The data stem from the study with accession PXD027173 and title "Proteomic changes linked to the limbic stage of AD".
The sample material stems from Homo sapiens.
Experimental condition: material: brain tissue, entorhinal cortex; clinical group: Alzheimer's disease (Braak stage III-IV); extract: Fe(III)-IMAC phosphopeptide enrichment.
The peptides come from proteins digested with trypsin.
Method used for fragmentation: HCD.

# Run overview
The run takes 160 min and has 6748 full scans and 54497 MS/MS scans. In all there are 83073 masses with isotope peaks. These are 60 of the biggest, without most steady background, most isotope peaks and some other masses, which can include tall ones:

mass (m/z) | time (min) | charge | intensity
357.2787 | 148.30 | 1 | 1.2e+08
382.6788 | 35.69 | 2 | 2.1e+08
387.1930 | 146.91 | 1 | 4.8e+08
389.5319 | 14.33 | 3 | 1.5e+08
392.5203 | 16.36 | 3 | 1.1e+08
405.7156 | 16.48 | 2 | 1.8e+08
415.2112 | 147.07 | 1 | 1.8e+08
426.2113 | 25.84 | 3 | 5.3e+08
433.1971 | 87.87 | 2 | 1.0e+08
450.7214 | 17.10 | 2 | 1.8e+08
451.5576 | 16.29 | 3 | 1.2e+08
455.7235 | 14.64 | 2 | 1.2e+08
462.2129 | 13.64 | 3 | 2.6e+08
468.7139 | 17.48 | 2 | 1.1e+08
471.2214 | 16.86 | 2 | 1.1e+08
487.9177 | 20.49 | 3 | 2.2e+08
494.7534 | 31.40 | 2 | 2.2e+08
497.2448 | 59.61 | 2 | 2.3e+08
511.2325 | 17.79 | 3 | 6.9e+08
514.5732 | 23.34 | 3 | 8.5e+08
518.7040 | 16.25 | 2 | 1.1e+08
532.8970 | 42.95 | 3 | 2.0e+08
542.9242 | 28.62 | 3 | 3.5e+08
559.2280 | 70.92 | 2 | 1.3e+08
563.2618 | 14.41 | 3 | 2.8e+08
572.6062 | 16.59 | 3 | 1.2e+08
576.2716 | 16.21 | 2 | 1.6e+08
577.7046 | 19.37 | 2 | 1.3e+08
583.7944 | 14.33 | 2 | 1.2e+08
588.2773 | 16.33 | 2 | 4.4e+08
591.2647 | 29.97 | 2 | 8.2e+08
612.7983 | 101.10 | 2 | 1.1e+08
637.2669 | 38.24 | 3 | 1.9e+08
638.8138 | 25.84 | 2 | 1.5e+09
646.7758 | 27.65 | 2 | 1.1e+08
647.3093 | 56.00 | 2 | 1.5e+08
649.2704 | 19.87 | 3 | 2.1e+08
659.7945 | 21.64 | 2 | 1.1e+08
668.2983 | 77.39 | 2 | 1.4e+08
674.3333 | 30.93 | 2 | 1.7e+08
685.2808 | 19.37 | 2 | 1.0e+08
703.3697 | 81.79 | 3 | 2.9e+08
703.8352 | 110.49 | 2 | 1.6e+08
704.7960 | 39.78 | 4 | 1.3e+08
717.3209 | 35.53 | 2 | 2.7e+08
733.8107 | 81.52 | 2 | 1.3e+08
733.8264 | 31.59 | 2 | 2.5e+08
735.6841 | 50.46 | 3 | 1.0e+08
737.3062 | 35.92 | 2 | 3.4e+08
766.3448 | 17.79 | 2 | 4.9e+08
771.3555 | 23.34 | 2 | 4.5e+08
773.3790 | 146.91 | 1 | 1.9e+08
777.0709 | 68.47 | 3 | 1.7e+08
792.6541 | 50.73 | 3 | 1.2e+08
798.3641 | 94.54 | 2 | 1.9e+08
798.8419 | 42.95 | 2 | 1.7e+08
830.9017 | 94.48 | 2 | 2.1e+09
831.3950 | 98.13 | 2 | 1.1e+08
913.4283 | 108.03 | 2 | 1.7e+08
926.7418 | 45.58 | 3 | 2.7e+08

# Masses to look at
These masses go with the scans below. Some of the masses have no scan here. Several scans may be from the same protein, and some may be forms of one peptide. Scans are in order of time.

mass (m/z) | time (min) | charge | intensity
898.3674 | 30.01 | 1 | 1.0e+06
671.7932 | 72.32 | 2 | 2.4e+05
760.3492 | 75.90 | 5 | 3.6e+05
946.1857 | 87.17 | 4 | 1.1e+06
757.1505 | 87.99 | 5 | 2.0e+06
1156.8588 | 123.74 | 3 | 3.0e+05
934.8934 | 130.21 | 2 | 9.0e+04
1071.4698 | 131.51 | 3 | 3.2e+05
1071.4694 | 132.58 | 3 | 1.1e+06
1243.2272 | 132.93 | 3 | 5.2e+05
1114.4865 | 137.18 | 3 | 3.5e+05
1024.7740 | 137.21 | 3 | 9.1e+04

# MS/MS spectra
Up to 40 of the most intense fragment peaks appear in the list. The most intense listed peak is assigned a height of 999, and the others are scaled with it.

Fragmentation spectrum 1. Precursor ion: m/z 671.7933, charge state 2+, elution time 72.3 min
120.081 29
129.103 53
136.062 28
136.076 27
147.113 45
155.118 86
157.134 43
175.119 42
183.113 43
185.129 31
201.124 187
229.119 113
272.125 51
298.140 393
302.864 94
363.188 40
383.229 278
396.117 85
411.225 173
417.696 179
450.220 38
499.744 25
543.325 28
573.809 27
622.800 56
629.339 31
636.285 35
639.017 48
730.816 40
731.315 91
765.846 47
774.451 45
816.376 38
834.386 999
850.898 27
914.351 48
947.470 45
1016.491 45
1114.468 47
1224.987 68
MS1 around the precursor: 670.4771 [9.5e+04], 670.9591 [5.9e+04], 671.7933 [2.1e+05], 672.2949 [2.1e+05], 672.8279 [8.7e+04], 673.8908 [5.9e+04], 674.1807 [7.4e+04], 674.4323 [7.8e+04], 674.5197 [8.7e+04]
Assignment: DLS[Phospho]IPTDASSEK
Reliability: firm
Could also be: none
Source protein: Microtubule-associated protein 2 (MAP2, P11137)
Marked peaks:
120.081 29 ?
129.103 53 y(1)-18
136.062 28 ?
136.076 27 ?
147.113 45 y(1)
155.118 86 ?
157.134 43 ?
175.119 42 ?
183.113 43 ?
185.129 31 ?
201.124 187 a(2)
229.119 113 b(2)
272.125 51 ?
298.140 393 b(3)-98
302.864 94 ?
363.188 40 y(3)
383.229 278 ?
396.117 85 b(3)
411.225 173 b(4)-98
417.696 179 y(8)^2
450.220 38 y(4)
499.744 25 ?
543.325 28 ?
573.809 27 ?
622.800 56 precursor-98^2
629.339 31 ?
636.285 35 y(6)
639.017 48 ?
730.816 40 ?
731.315 91 ?
765.846 47 ?
774.451 45 ?
816.376 38 y(8)-18
834.386 999 y(8)
850.898 27 ?
914.351 48 ?
947.470 45 y(9)
1016.491 45 y(10)-98
1114.468 47 y(10)
1224.987 68 ?

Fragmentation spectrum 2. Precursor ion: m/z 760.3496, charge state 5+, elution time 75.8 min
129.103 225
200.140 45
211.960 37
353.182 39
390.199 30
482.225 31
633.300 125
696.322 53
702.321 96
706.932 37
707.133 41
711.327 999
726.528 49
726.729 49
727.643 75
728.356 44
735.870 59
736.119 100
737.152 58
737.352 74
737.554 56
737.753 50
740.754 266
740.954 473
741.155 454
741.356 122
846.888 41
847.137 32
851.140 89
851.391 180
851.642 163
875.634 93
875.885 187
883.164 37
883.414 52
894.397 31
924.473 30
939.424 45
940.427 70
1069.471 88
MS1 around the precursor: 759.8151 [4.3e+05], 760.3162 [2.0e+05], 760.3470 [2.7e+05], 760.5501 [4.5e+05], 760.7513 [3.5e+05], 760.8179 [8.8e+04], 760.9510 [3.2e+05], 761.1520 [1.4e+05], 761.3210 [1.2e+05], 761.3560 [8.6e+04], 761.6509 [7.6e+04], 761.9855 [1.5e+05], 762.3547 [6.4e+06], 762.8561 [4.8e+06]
Assignment: VAKPDLVHQEAVDKEESYES[Phospho]SGEHESLTM[Oxidation]ESLK
Reliability: speculative
Could also be: VAKPDLVHQEAVDKEES[Phospho]YESSGEHESLTM[Oxidation]ESLK (speculative); VAKPDLVHQEAVDKEESYESS[Phospho]GEHESLTM[Oxidation]ESLK (speculative); VAKPDLVHQEAVDKEESY[Phospho]ESSGEHESLTM[Oxidation]ESLK (speculative)
Localization is not certain.
Source protein: Microtubule-associated protein 2 (MAP2, P11137), if the peptide is right
Marked peaks (best match):
129.103 225 y(1)-18
200.140 45 ?
211.960 37 ?
353.182 39 ?
390.199 30 ?
482.225 31 ?
633.300 125 ?
696.322 53 ?
702.321 96 ?
706.932 37 ?
707.133 41 ?
711.327 999 ?
726.528 49 ?
726.729 49 ?
727.643 75 ?
728.356 44 ?
735.870 59 ?
736.119 100 ?
737.152 58 ?
737.352 74 ?
737.554 56 ?
737.753 50 ?
740.754 266 precursor-98^5
740.954 473 precursor-98^5+i
741.155 454 precursor-98^5+2i
741.356 122 precursor-98^5+3i
846.888 41 ?
847.137 32 ?
851.140 89 ?
851.391 180 ?
851.642 163 ?
875.634 93 ?
875.885 187 ?
883.164 37 ?
883.414 52 ?
894.397 31 ?
924.473 30 y(8)
939.424 45 ?
940.427 70 ?
1069.471 88 ?

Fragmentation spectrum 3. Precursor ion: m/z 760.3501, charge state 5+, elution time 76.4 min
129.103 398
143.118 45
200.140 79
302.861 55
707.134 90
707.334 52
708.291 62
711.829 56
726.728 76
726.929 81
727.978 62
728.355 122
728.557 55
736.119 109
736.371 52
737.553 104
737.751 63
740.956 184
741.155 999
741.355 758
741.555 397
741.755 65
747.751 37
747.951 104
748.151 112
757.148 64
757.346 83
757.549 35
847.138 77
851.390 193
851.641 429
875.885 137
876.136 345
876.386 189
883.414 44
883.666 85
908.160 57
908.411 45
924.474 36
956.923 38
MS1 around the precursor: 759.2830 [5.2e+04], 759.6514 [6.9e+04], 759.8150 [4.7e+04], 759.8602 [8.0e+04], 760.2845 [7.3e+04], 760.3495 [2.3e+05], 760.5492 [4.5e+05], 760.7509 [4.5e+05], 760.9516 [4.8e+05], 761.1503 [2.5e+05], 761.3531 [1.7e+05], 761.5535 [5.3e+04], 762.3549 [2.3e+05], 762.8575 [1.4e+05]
Assignment: VAKPDLVHQEAVDKEESYESSGEHESLTM[Oxidation]ES[Phospho]LK
Reliability: speculative
Could also be: VAKPDLVHQEAVDKEESYESSGEHES[Phospho]LTM[Oxidation]ESLK (speculative); VAKPDLVHQEAVDKEESY[Phospho]ESSGEHESLTM[Oxidation]ESLK (speculative); VAKPDLVHQEAVDKEESYESSGEHESLT[Phospho]M[Oxidation]ESLK (speculative)
Localization is not certain.
Source protein: Microtubule-associated protein 2 (MAP2, P11137), if the peptide is right
Marked peaks (best match):
129.103 398 y(1)-18
143.118 45 a(2)
200.140 79 ?
302.861 55 ?
707.134 90 ?
707.334 52 ?
708.291 62 ?
711.829 56 ?
726.728 76 ?
726.929 81 ?
727.978 62 ?
728.355 122 ?
728.557 55 ?
736.119 109 ?
736.371 52 ?
737.553 104 ?
737.751 63 ?
740.956 184 ?
741.155 999 ?
741.355 758 ?
741.555 397 ?
741.755 65 ?
747.751 37 ?
747.951 104 ?
748.151 112 ?
757.148 64 ?
757.346 83 ?
757.549 35 ?
847.138 77 ?
851.390 193 ?
851.641 429 ?
875.885 137 ?
876.136 345 ?
876.386 189 ?
883.414 44 ?
883.666 85 ?
908.160 57 ?
908.411 45 ?
924.474 36 ?
956.923 38 ?

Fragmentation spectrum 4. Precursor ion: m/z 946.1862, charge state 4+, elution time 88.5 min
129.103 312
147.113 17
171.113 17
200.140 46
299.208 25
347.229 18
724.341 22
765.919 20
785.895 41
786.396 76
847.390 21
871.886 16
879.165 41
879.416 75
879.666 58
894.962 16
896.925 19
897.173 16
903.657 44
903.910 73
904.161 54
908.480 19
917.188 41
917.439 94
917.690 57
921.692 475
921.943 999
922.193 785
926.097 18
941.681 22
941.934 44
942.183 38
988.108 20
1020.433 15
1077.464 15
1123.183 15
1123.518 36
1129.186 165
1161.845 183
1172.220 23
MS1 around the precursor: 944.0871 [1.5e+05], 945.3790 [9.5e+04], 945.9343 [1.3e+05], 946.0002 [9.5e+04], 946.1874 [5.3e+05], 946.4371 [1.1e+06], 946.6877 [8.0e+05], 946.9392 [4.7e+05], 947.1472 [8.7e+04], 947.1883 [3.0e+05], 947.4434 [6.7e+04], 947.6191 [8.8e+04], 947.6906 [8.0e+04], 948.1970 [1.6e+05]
Assignment: VAKPDLVHQEAVDKEESYES[Phospho]SGEHESLTMESLK
Reliability: tentative
Could also be: VAKPDLVHQEAVDKEES[Phospho]YESSGEHESLTMESLK (speculative); VAKPDLVHQEAVDKEESYESS[Phospho]GEHESLTMESLK (speculative); VAKPDLVHQEAVDKEESY[Phospho]ESSGEHESLTMESLK (speculative)
Localization is not certain.
Source protein: Microtubule-associated protein 2 (MAP2, P11137)
Marked peaks (best match):
129.103 312 y(1)-18
147.113 17 y(1)
171.113 17 b(2)
200.140 46 ?
299.208 25 b(3)
347.229 18 y(3)
724.341 22 y(13)^2
765.919 20 b(14)^2
785.895 41 ?
786.396 76 ?
847.390 21 ?
871.886 16 ?
879.165 41 ?
879.416 75 ?
879.666 58 ?
894.962 16 b(16)^2
896.925 19 ?
897.173 16 ?
903.657 44 y(31)^4
903.910 73 y(31)^4+i
904.161 54 y(31)^4+2i
908.480 19 y(8)
917.188 41 ?
917.439 94 ?
917.690 57 ?
921.692 475 precursor-98^4
921.943 999 precursor-98^4+i
922.193 785 precursor-98^4+2i
926.097 18 ?
941.681 22 precursor-18^4
941.934 44 precursor-17^4
942.183 38 precursor-17^4+i
988.108 20 ?
1020.433 15 y(26)^3
1077.464 15 y(19)-98^2
1123.183 15 ?
1123.518 36 ?
1129.186 165 ?
1161.845 183 y(30)^3
1172.220 23 ?

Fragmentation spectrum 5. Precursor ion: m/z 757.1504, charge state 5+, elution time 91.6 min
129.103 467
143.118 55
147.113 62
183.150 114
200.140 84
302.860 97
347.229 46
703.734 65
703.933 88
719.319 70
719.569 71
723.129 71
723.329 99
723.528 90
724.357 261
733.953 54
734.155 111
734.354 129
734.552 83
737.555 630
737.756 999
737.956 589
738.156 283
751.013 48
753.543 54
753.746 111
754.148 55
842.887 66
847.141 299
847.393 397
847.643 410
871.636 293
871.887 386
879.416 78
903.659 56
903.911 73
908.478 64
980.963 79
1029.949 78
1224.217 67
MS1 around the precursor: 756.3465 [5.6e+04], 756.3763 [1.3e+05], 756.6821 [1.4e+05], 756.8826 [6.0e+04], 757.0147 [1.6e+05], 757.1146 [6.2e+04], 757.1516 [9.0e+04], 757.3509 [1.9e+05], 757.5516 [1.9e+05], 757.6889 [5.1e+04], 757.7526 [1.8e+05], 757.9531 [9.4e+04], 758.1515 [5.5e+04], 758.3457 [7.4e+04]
Assignment: VAKPDLVHQEAVDKEESY[Phospho]ESSGEHESLTMESLK
Reliability: speculative
Could also be: VAKPDLVHQEAVDKEESYES[Phospho]SGEHESLTMESLK (speculative); VAKPDLVHQEAVDKEES[Phospho]YESSGEHESLTMESLK (speculative); VAKPDLVHQEAVDKEESYESS[Phospho]GEHESLTMESLK (speculative)
Localization is not certain.
Source protein: Microtubule-associated protein 2 (MAP2, P11137), if the peptide is right
Marked peaks (best match):
129.103 467 y(1)-18
143.118 55 a(2)
147.113 62 y(1)
183.150 114 ?
200.140 84 ?
302.860 97 ?
347.229 46 y(3)
703.734 65 ?
703.933 88 ?
719.319 70 ?
719.569 71 ?
723.129 71 y(31)^5
723.329 99 y(31)^5+i
723.528 90 y(31)^5+2i
724.357 261 ?
733.953 54 ?
734.155 111 ?
734.354 129 ?
734.552 83 ?
737.555 630 precursor-98^5
737.756 999 precursor-98^5+i
737.956 589 precursor-98^5+2i
738.156 283 precursor-98^5+3i
751.013 48 ?
753.543 54 precursor-18^5
753.746 111 precursor-17^5
754.148 55 ?
842.887 66 ?
847.141 299 ?
847.393 397 ?
847.643 410 ?
871.636 293 ?
871.887 386 ?
879.416 78 ?
903.659 56 ?
903.911 73 ?
908.478 64 y(8)
980.963 79 ?
1029.949 78 ?
1224.217 67 ?

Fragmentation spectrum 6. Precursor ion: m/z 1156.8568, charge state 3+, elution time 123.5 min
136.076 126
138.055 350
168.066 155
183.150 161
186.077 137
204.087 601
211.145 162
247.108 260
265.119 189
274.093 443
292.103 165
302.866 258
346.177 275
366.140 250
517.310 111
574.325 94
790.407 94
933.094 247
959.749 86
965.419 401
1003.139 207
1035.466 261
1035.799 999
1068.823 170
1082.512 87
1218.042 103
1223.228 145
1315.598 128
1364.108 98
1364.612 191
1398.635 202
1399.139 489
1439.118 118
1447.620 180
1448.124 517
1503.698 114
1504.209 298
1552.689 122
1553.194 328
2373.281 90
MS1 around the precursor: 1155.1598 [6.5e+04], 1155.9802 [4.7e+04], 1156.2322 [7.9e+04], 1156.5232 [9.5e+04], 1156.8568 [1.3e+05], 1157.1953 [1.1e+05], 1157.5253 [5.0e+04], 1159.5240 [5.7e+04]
Assignment: YTVPLPS[Phospho]PVQDSENLSGESGTFYEGTDDKVR via the M+1 peak
Reliability: fair
Could also be: YTVPLPSPVQDSENLSGES[Phospho]GTFYEGTDDKVR via the M+1 peak (speculative); YTVPLPSPVQDSENLS[Phospho]GESGTFYEGTDDKVR via the M+1 peak (speculative); YTVPLPSPVQDSENLSGESGT[Phospho]FYEGTDDKVR via the M+1 peak (speculative)
Localization is not certain.
Source protein: Microtubule-associated protein 2 (MAP2, P11137)
Marked peaks (best match):
136.076 126 Imm-Y
138.055 350 ?
168.066 155 ?
183.150 161 ?
186.077 137 ?
204.087 601 ?
211.145 162 ?
247.108 260 b(2)-18
265.119 189 b(2)
274.093 443 ?
292.103 165 ?
302.866 258 ?
346.177 275 b(3)-18
366.140 250 ?
517.310 111 y(4)
574.325 94 b(5)
790.407 94 y(7)
933.094 247 ?
959.749 86 ?
965.419 401 ?
1003.139 207 ?
1035.466 261 y(28)^3
1035.799 999 y(28)^3+i
1068.823 170 ?
1082.512 87 y(9)
1218.042 103 ?
1223.228 145 ?
1315.598 128 y(24)^2
1364.108 98 ?
1364.612 191 b(12)
1398.635 202 y(26)-98^2
1399.139 489 y(26)-98^2+i
1439.118 118 y(26)-17^2
1447.620 180 y(26)^2
1448.124 517 y(26)^2+i
1503.698 114 y(28)-98^2
1504.209 298 y(28)-98^2+i
1552.689 122 y(28)^2
1553.194 328 y(28)^2+i
2373.281 90 ?

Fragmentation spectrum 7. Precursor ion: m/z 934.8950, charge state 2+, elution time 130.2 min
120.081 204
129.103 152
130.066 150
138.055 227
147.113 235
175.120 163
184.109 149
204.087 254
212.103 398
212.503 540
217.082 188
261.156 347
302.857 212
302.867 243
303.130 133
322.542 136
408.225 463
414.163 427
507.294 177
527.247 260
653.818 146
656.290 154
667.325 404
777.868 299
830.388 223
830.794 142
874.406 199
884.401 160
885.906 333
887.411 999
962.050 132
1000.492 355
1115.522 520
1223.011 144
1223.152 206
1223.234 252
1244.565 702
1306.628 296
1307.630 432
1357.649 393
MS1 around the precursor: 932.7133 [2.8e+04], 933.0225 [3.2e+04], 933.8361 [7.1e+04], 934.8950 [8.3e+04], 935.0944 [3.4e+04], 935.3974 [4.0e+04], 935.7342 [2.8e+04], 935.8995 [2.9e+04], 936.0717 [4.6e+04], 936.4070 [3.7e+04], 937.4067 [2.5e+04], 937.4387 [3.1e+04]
Assignment: TDS[Phospho]QLEDLGYC[Carbamidomethyl]VFNK
Reliability: firm
Could also be: none
Source protein: Microtubule-associated protein 2 (MAP2, P11137)
Marked peaks:
120.081 204 Imm-F
129.103 152 y(1)-18
130.066 150 ?
138.055 227 ?
147.113 235 y(1)
175.120 163 ?
184.109 149 ?
204.087 254 ?
212.103 398 ?
212.503 540 ?
217.082 188 b(2)
261.156 347 y(2)
302.857 212 ?
302.867 243 ?
303.130 133 ?
322.542 136 ?
408.225 463 y(3)
414.163 427 b(4)-98
507.294 177 y(4)
527.247 260 b(5)-98
653.818 146 ?
656.290 154 b(6)-98
667.325 404 y(5)
777.868 299 y(13)-98^2
830.388 223 y(6)
830.794 142 ?
874.406 199 ?
884.401 160 b(8)-98
885.906 333 precursor-98^2
887.411 999 y(7)
962.050 132 ?
1000.492 355 y(8)
1115.522 520 y(9)
1223.011 144 ?
1223.152 206 ?
1223.234 252 ?
1244.565 702 y(10)
1306.628 296 ?
1307.630 432 ?
1357.649 393 y(11)

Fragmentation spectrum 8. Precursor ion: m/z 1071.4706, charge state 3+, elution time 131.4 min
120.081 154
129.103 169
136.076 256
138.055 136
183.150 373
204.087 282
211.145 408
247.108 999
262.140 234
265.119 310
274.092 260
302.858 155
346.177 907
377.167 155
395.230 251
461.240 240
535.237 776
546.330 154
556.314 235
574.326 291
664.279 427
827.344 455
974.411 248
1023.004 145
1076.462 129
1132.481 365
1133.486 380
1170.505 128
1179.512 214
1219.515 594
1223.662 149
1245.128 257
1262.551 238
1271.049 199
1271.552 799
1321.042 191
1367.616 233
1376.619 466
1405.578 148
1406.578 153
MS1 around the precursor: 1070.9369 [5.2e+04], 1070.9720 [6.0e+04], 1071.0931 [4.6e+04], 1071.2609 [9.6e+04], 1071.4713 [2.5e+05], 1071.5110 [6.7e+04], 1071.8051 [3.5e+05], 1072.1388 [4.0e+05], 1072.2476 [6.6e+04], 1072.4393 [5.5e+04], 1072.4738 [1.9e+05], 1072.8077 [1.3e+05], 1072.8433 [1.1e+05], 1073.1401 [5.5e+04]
Assignment: YTVPLPSPVQDSENLS[Phospho]GESGTFYEGTDDK
Reliability: tentative
Could also be: YTVPLPS[Phospho]PVQDSENLSGESGTFYEGTDDK (speculative); YTVPLPSPVQDS[Phospho]ENLSGESGTFYEGTDDK (speculative)
Localization is not certain.
Source protein: Microtubule-associated protein 2 (MAP2, P11137)
Marked peaks (best match):
120.081 154 Imm-F
129.103 169 y(1)-18
136.076 256 Imm-Y
138.055 136 ?
183.150 373 int(PL-28)
204.087 282 ?
211.145 408 int(PL)
247.108 999 b(2)-18
262.140 234 y(2)
265.119 310 b(2)
274.092 260 ?
302.858 155 ?
346.177 907 b(3)-18
377.167 155 y(3)
395.230 251 int(PLPS)
461.240 240 b(4)
535.237 776 y(5)
546.330 154 a(5)
556.314 235 b(5)-18
574.326 291 b(5)
664.279 427 y(6)
827.344 455 y(7)
974.411 248 y(8)
1023.004 145 ?
1076.462 129 ?
1132.481 365 y(10)
1133.486 380 y(10)+i
1170.505 128 ?
1179.512 214 ?
1219.515 594 y(11)
1223.662 149 ?
1245.128 257 ?
1262.551 238 ?
1271.049 199 y(24)-98^2
1271.552 799 ?
1321.042 191 ?
1367.616 233 ?
1376.619 466 ?
1405.578 148 y(13)
1406.578 153 y(13)+i

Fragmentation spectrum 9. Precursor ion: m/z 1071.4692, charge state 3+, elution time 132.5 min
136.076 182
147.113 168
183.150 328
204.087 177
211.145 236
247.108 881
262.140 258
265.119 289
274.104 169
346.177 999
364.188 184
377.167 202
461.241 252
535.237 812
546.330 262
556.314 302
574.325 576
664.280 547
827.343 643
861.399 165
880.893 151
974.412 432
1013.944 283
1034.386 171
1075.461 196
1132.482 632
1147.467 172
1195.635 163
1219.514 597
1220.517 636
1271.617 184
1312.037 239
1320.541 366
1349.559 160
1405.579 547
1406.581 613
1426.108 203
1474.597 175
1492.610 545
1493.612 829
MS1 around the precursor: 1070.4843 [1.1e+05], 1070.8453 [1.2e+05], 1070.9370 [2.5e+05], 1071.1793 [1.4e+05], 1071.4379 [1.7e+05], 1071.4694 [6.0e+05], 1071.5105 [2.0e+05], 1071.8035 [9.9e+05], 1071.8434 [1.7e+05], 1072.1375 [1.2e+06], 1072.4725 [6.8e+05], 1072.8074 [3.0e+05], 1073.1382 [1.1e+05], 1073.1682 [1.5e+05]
Assignment: YTVPLPS[Phospho]PVQDSENLSGESGTFYEGTDDK
Reliability: fair
Could also be: YTVPLPSPVQDS[Phospho]ENLSGESGTFYEGTDDK (speculative)
Localization is not certain.
Source protein: Microtubule-associated protein 2 (MAP2, P11137)
Marked peaks (best match):
136.076 182 Imm-Y
147.113 168 y(1)
183.150 328 int(PL-28)
204.087 177 ?
211.145 236 int(PL)
247.108 881 b(2)-18
262.140 258 y(2)
265.119 289 b(2)
274.104 169 int(SGE)
346.177 999 b(3)-18
364.188 184 b(3)
377.167 202 y(3)
461.241 252 b(4)
535.237 812 y(5)
546.330 262 a(5)
556.314 302 b(5)-18
574.325 576 b(5)
664.280 547 y(6)
827.343 643 y(7)
861.399 165 ?
880.893 151 ?
974.412 432 y(8)
1013.944 283 ?
1034.386 171 ?
1075.461 196 y(9)
1132.482 632 y(10)
1147.467 172 ?
1195.635 163 ?
1219.514 597 y(11)
1220.517 636 y(11)+i
1271.617 184 ?
1312.037 239 ?
1320.541 366 ?
1349.559 160 ?
1405.579 547 y(13)
1406.581 613 y(13)+i
1426.108 203 ?
1474.597 175 y(14)-18
1492.610 545 y(14)
1493.612 829 y(14)+i

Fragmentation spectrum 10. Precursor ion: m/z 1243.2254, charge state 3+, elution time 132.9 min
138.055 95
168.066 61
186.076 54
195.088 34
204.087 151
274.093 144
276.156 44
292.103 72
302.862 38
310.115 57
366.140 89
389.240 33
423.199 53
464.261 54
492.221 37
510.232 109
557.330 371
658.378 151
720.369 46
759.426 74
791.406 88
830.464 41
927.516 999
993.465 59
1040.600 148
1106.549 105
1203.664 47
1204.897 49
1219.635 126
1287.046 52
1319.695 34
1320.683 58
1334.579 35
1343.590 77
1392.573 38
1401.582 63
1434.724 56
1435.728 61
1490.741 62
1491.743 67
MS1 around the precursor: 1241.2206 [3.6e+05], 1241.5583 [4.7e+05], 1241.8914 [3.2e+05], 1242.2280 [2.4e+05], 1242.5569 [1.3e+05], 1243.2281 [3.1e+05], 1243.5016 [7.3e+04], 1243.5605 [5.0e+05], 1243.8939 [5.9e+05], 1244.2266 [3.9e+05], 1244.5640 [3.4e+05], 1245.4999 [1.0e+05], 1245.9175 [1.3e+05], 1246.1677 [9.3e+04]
Assignment: GHDLSPLASDILTNTS[Phospho]GSM[Oxidation]DEGDDYLPATTPALEK
Reliability: tentative
Could also be: GHDLSPLASDILTNTSGS[Phospho]M[Oxidation]DEGDDYLPATTPALEK (tentative); GHDLSPLASDILTNT[Phospho]SGSM[Oxidation]DEGDDYLPATTPALEK (speculative)
Localization is not certain.
Source protein: Microtubule-associated protein 2 (MAP2, P11137)
Marked peaks (best match):
138.055 95 ?
168.066 61 ?
186.076 54 ?
195.088 34 b(2)
204.087 151 ?
274.093 144 ?
276.156 44 y(2)
292.103 72 b(3)-18
302.862 38 ?
310.115 57 b(3)
366.140 89 ?
389.240 33 y(3)
423.199 53 b(4)
464.261 54 y(9)^2
492.221 37 b(5)-18
510.232 109 b(5)
557.330 371 y(5)
658.378 151 y(6)
720.369 46 b(7)
759.426 74 y(7)
791.406 88 b(8)
830.464 41 y(8)
927.516 999 y(9)
993.465 59 b(10)
1040.600 148 y(10)
1106.549 105 b(11)
1203.664 47 y(11)
1204.897 49 ?
1219.635 126 b(12)
1287.046 52 ?
1319.695 34 ?
1320.683 58 b(13)
1334.579 35 ?
1343.590 77 ?
1392.573 38 b(26)-17^2
1401.582 63 ?
1434.724 56 b(14)
1435.728 61 b(14)+i
1490.741 62 y(14)
1491.743 67 y(14)+i

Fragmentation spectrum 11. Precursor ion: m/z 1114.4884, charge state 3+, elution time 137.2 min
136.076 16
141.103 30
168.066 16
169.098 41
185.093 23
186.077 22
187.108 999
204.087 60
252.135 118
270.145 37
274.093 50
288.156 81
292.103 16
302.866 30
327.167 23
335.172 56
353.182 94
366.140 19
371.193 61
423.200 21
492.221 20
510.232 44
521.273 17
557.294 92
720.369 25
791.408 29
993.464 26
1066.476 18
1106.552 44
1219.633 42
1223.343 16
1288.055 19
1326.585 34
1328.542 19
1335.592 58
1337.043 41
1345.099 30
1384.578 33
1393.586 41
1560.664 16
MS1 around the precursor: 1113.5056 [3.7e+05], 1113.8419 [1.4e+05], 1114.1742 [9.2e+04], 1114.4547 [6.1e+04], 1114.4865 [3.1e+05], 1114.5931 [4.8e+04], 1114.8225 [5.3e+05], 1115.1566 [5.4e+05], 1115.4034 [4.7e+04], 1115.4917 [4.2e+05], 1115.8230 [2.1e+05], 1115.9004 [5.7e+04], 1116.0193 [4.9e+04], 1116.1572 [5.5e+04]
Assignment: GHDLSPLASDILTNTSGS[Phospho]MDEGDDYLPATTPA
Reliability: speculative
Could also be: GHDLSPLASDILTNTS[Phospho]GSMDEGDDYLPATTPA (speculative); GHDLSPLASDILTNT[Phospho]SGSMDEGDDYLPATTPA (speculative); GHDLSPLASDILT[Phospho]NTSGSMDEGDDYLPATTPA (speculative)
Localization is not certain.
Source protein: Microtubule-associated protein 2 (MAP2, P11137)
Marked peaks (best match):
136.076 16 Imm-Y
141.103 30 ?
168.066 16 ?
169.098 41 y(2)-18
185.093 23 int(SP)
186.077 22 ?
187.108 999 y(2)
204.087 60 ?
252.135 118 ?
270.145 37 y(3)-18
274.093 50 ?
288.156 81 y(3)
292.103 16 b(3)-18
302.866 30 ?
327.167 23 ?
335.172 56 ?
353.182 94 ?
366.140 19 ?
371.193 61 y(4)-18
423.200 21 b(4)
492.221 20 b(5)-18
510.232 44 b(5)
521.273 17 ?
557.294 92 y(6)
720.369 25 b(7)
791.408 29 b(8)
993.464 26 b(10)
1066.476 18 ?
1106.552 44 b(11)
1219.633 42 b(12)
1223.343 16 ?
1288.055 19 ?
1326.585 34 ?
1328.542 19 ?
1335.592 58 ?
1337.043 41 ?
1345.099 30 ?
1384.578 33 b(26)-17^2
1393.586 41 ?
1560.664 16 ?

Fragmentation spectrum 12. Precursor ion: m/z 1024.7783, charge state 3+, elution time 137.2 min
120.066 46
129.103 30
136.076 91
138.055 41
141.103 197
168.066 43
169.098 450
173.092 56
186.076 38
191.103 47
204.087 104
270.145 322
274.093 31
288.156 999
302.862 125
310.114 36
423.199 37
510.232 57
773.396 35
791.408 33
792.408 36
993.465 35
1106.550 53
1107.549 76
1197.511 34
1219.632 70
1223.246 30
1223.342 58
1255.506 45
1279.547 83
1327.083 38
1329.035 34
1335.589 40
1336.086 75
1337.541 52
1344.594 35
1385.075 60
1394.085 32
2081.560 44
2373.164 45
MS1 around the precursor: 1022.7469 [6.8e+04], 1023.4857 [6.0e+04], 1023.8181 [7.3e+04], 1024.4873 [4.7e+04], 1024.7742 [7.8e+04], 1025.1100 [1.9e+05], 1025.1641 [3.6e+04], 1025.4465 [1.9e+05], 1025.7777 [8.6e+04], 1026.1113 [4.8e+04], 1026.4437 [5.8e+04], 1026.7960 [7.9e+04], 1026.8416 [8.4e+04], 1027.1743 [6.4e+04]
Assignment: GHDLSPLASDILTNTSGS[Phospho]MDEGDDYLPAT
Reliability: speculative
Could also be: GHDLSPLASDILTNTS[Phospho]GSMDEGDDYLPAT (speculative); GHDLSPLASDILTNT[Phospho]SGSMDEGDDYLPAT (speculative); GHDLSPLASDILT[Phospho]NTSGSMDEGDDYLPAT (speculative)
Localization is not certain.
Source protein: Microtubule-associated protein 2 (MAP2, P11137)
Marked peaks (best match):
120.066 46 y(1)
129.103 30 ?
136.076 91 Imm-Y
138.055 41 ?
141.103 197 int(PA-28)
168.066 43 ?
169.098 450 int(PA)
173.092 56 y(2)-18
186.076 38 ?
191.103 47 y(2)
204.087 104 ?
270.145 322 y(3)-18
274.093 31 ?
288.156 999 y(3)
302.862 125 ?
310.114 36 b(3)
423.199 37 b(4)
510.232 57 b(5)
773.396 35 b(8)-18
791.408 33 b(8)
792.408 36 ?
993.465 35 b(10)
1106.550 53 b(11)
1107.549 76 ?
1197.511 34 ?
1219.632 70 b(12)
1223.246 30 ?
1223.342 58 ?
1255.506 45 ?
1279.547 83 ?
1327.083 38 ?
1329.035 34 ?
1335.589 40 ?
1336.086 75 ?
1337.541 52 ?
1344.594 35 ?
1385.075 60 ?
1394.085 32 ?
2081.560 44 ?
2373.164 45 ?

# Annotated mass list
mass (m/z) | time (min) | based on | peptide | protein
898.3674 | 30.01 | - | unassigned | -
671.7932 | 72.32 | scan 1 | DLS[Phospho]IPTDASSEK | MAP2
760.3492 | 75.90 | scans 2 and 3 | VAKPDLVHQEAVDKEESYESSGEHESLTM[Oxidation]ES[Phospho]LK (only a guess) | MAP2, if the peptide is right
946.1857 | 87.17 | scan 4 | VAKPDLVHQEAVDKEESYES[Phospho]SGEHESLTMESLK (site uncertain) | MAP2
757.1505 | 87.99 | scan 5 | VAKPDLVHQEAVDKEESY[Phospho]ESSGEHESLTMESLK (only a guess) | MAP2, if the peptide is right
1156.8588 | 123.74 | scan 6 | YTVPLPS[Phospho]PVQDSENLSGESGTFYEGTDDKVR via the M+1 peak (site uncertain) | MAP2
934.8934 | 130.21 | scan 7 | TDS[Phospho]QLEDLGYC[Carbamidomethyl]VFNK | MAP2
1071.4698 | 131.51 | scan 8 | YTVPLPSPVQDSENLS[Phospho]GESGTFYEGTDDK (site uncertain) | MAP2
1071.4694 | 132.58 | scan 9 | YTVPLPS[Phospho]PVQDSENLSGESGTFYEGTDDK (site uncertain) | MAP2
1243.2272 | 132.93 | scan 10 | GHDLSPLASDILTNTS[Phospho]GSM[Oxidation]DEGDDYLPATTPALEK (site uncertain) | MAP2
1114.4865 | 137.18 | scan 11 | GHDLSPLASDILTNTSGS[Phospho]MDEGDDYLPATTPA (site uncertain) | MAP2
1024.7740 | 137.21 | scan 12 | GHDLSPLASDILTNTSGS[Phospho]MDEGDDYLPAT (site uncertain) | MAP2

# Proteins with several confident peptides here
- Scans 1, 4, 6, 7, 8, 9, 10, 11 and 12: 8 peptides of Microtubule-associated protein 2 (MAP2, P11137). These scans cover residues 721-755, 860-905, 1003-1014 and 1114-1146 of its 1827 residues. Scans 2, 3 and 5 may belong here too.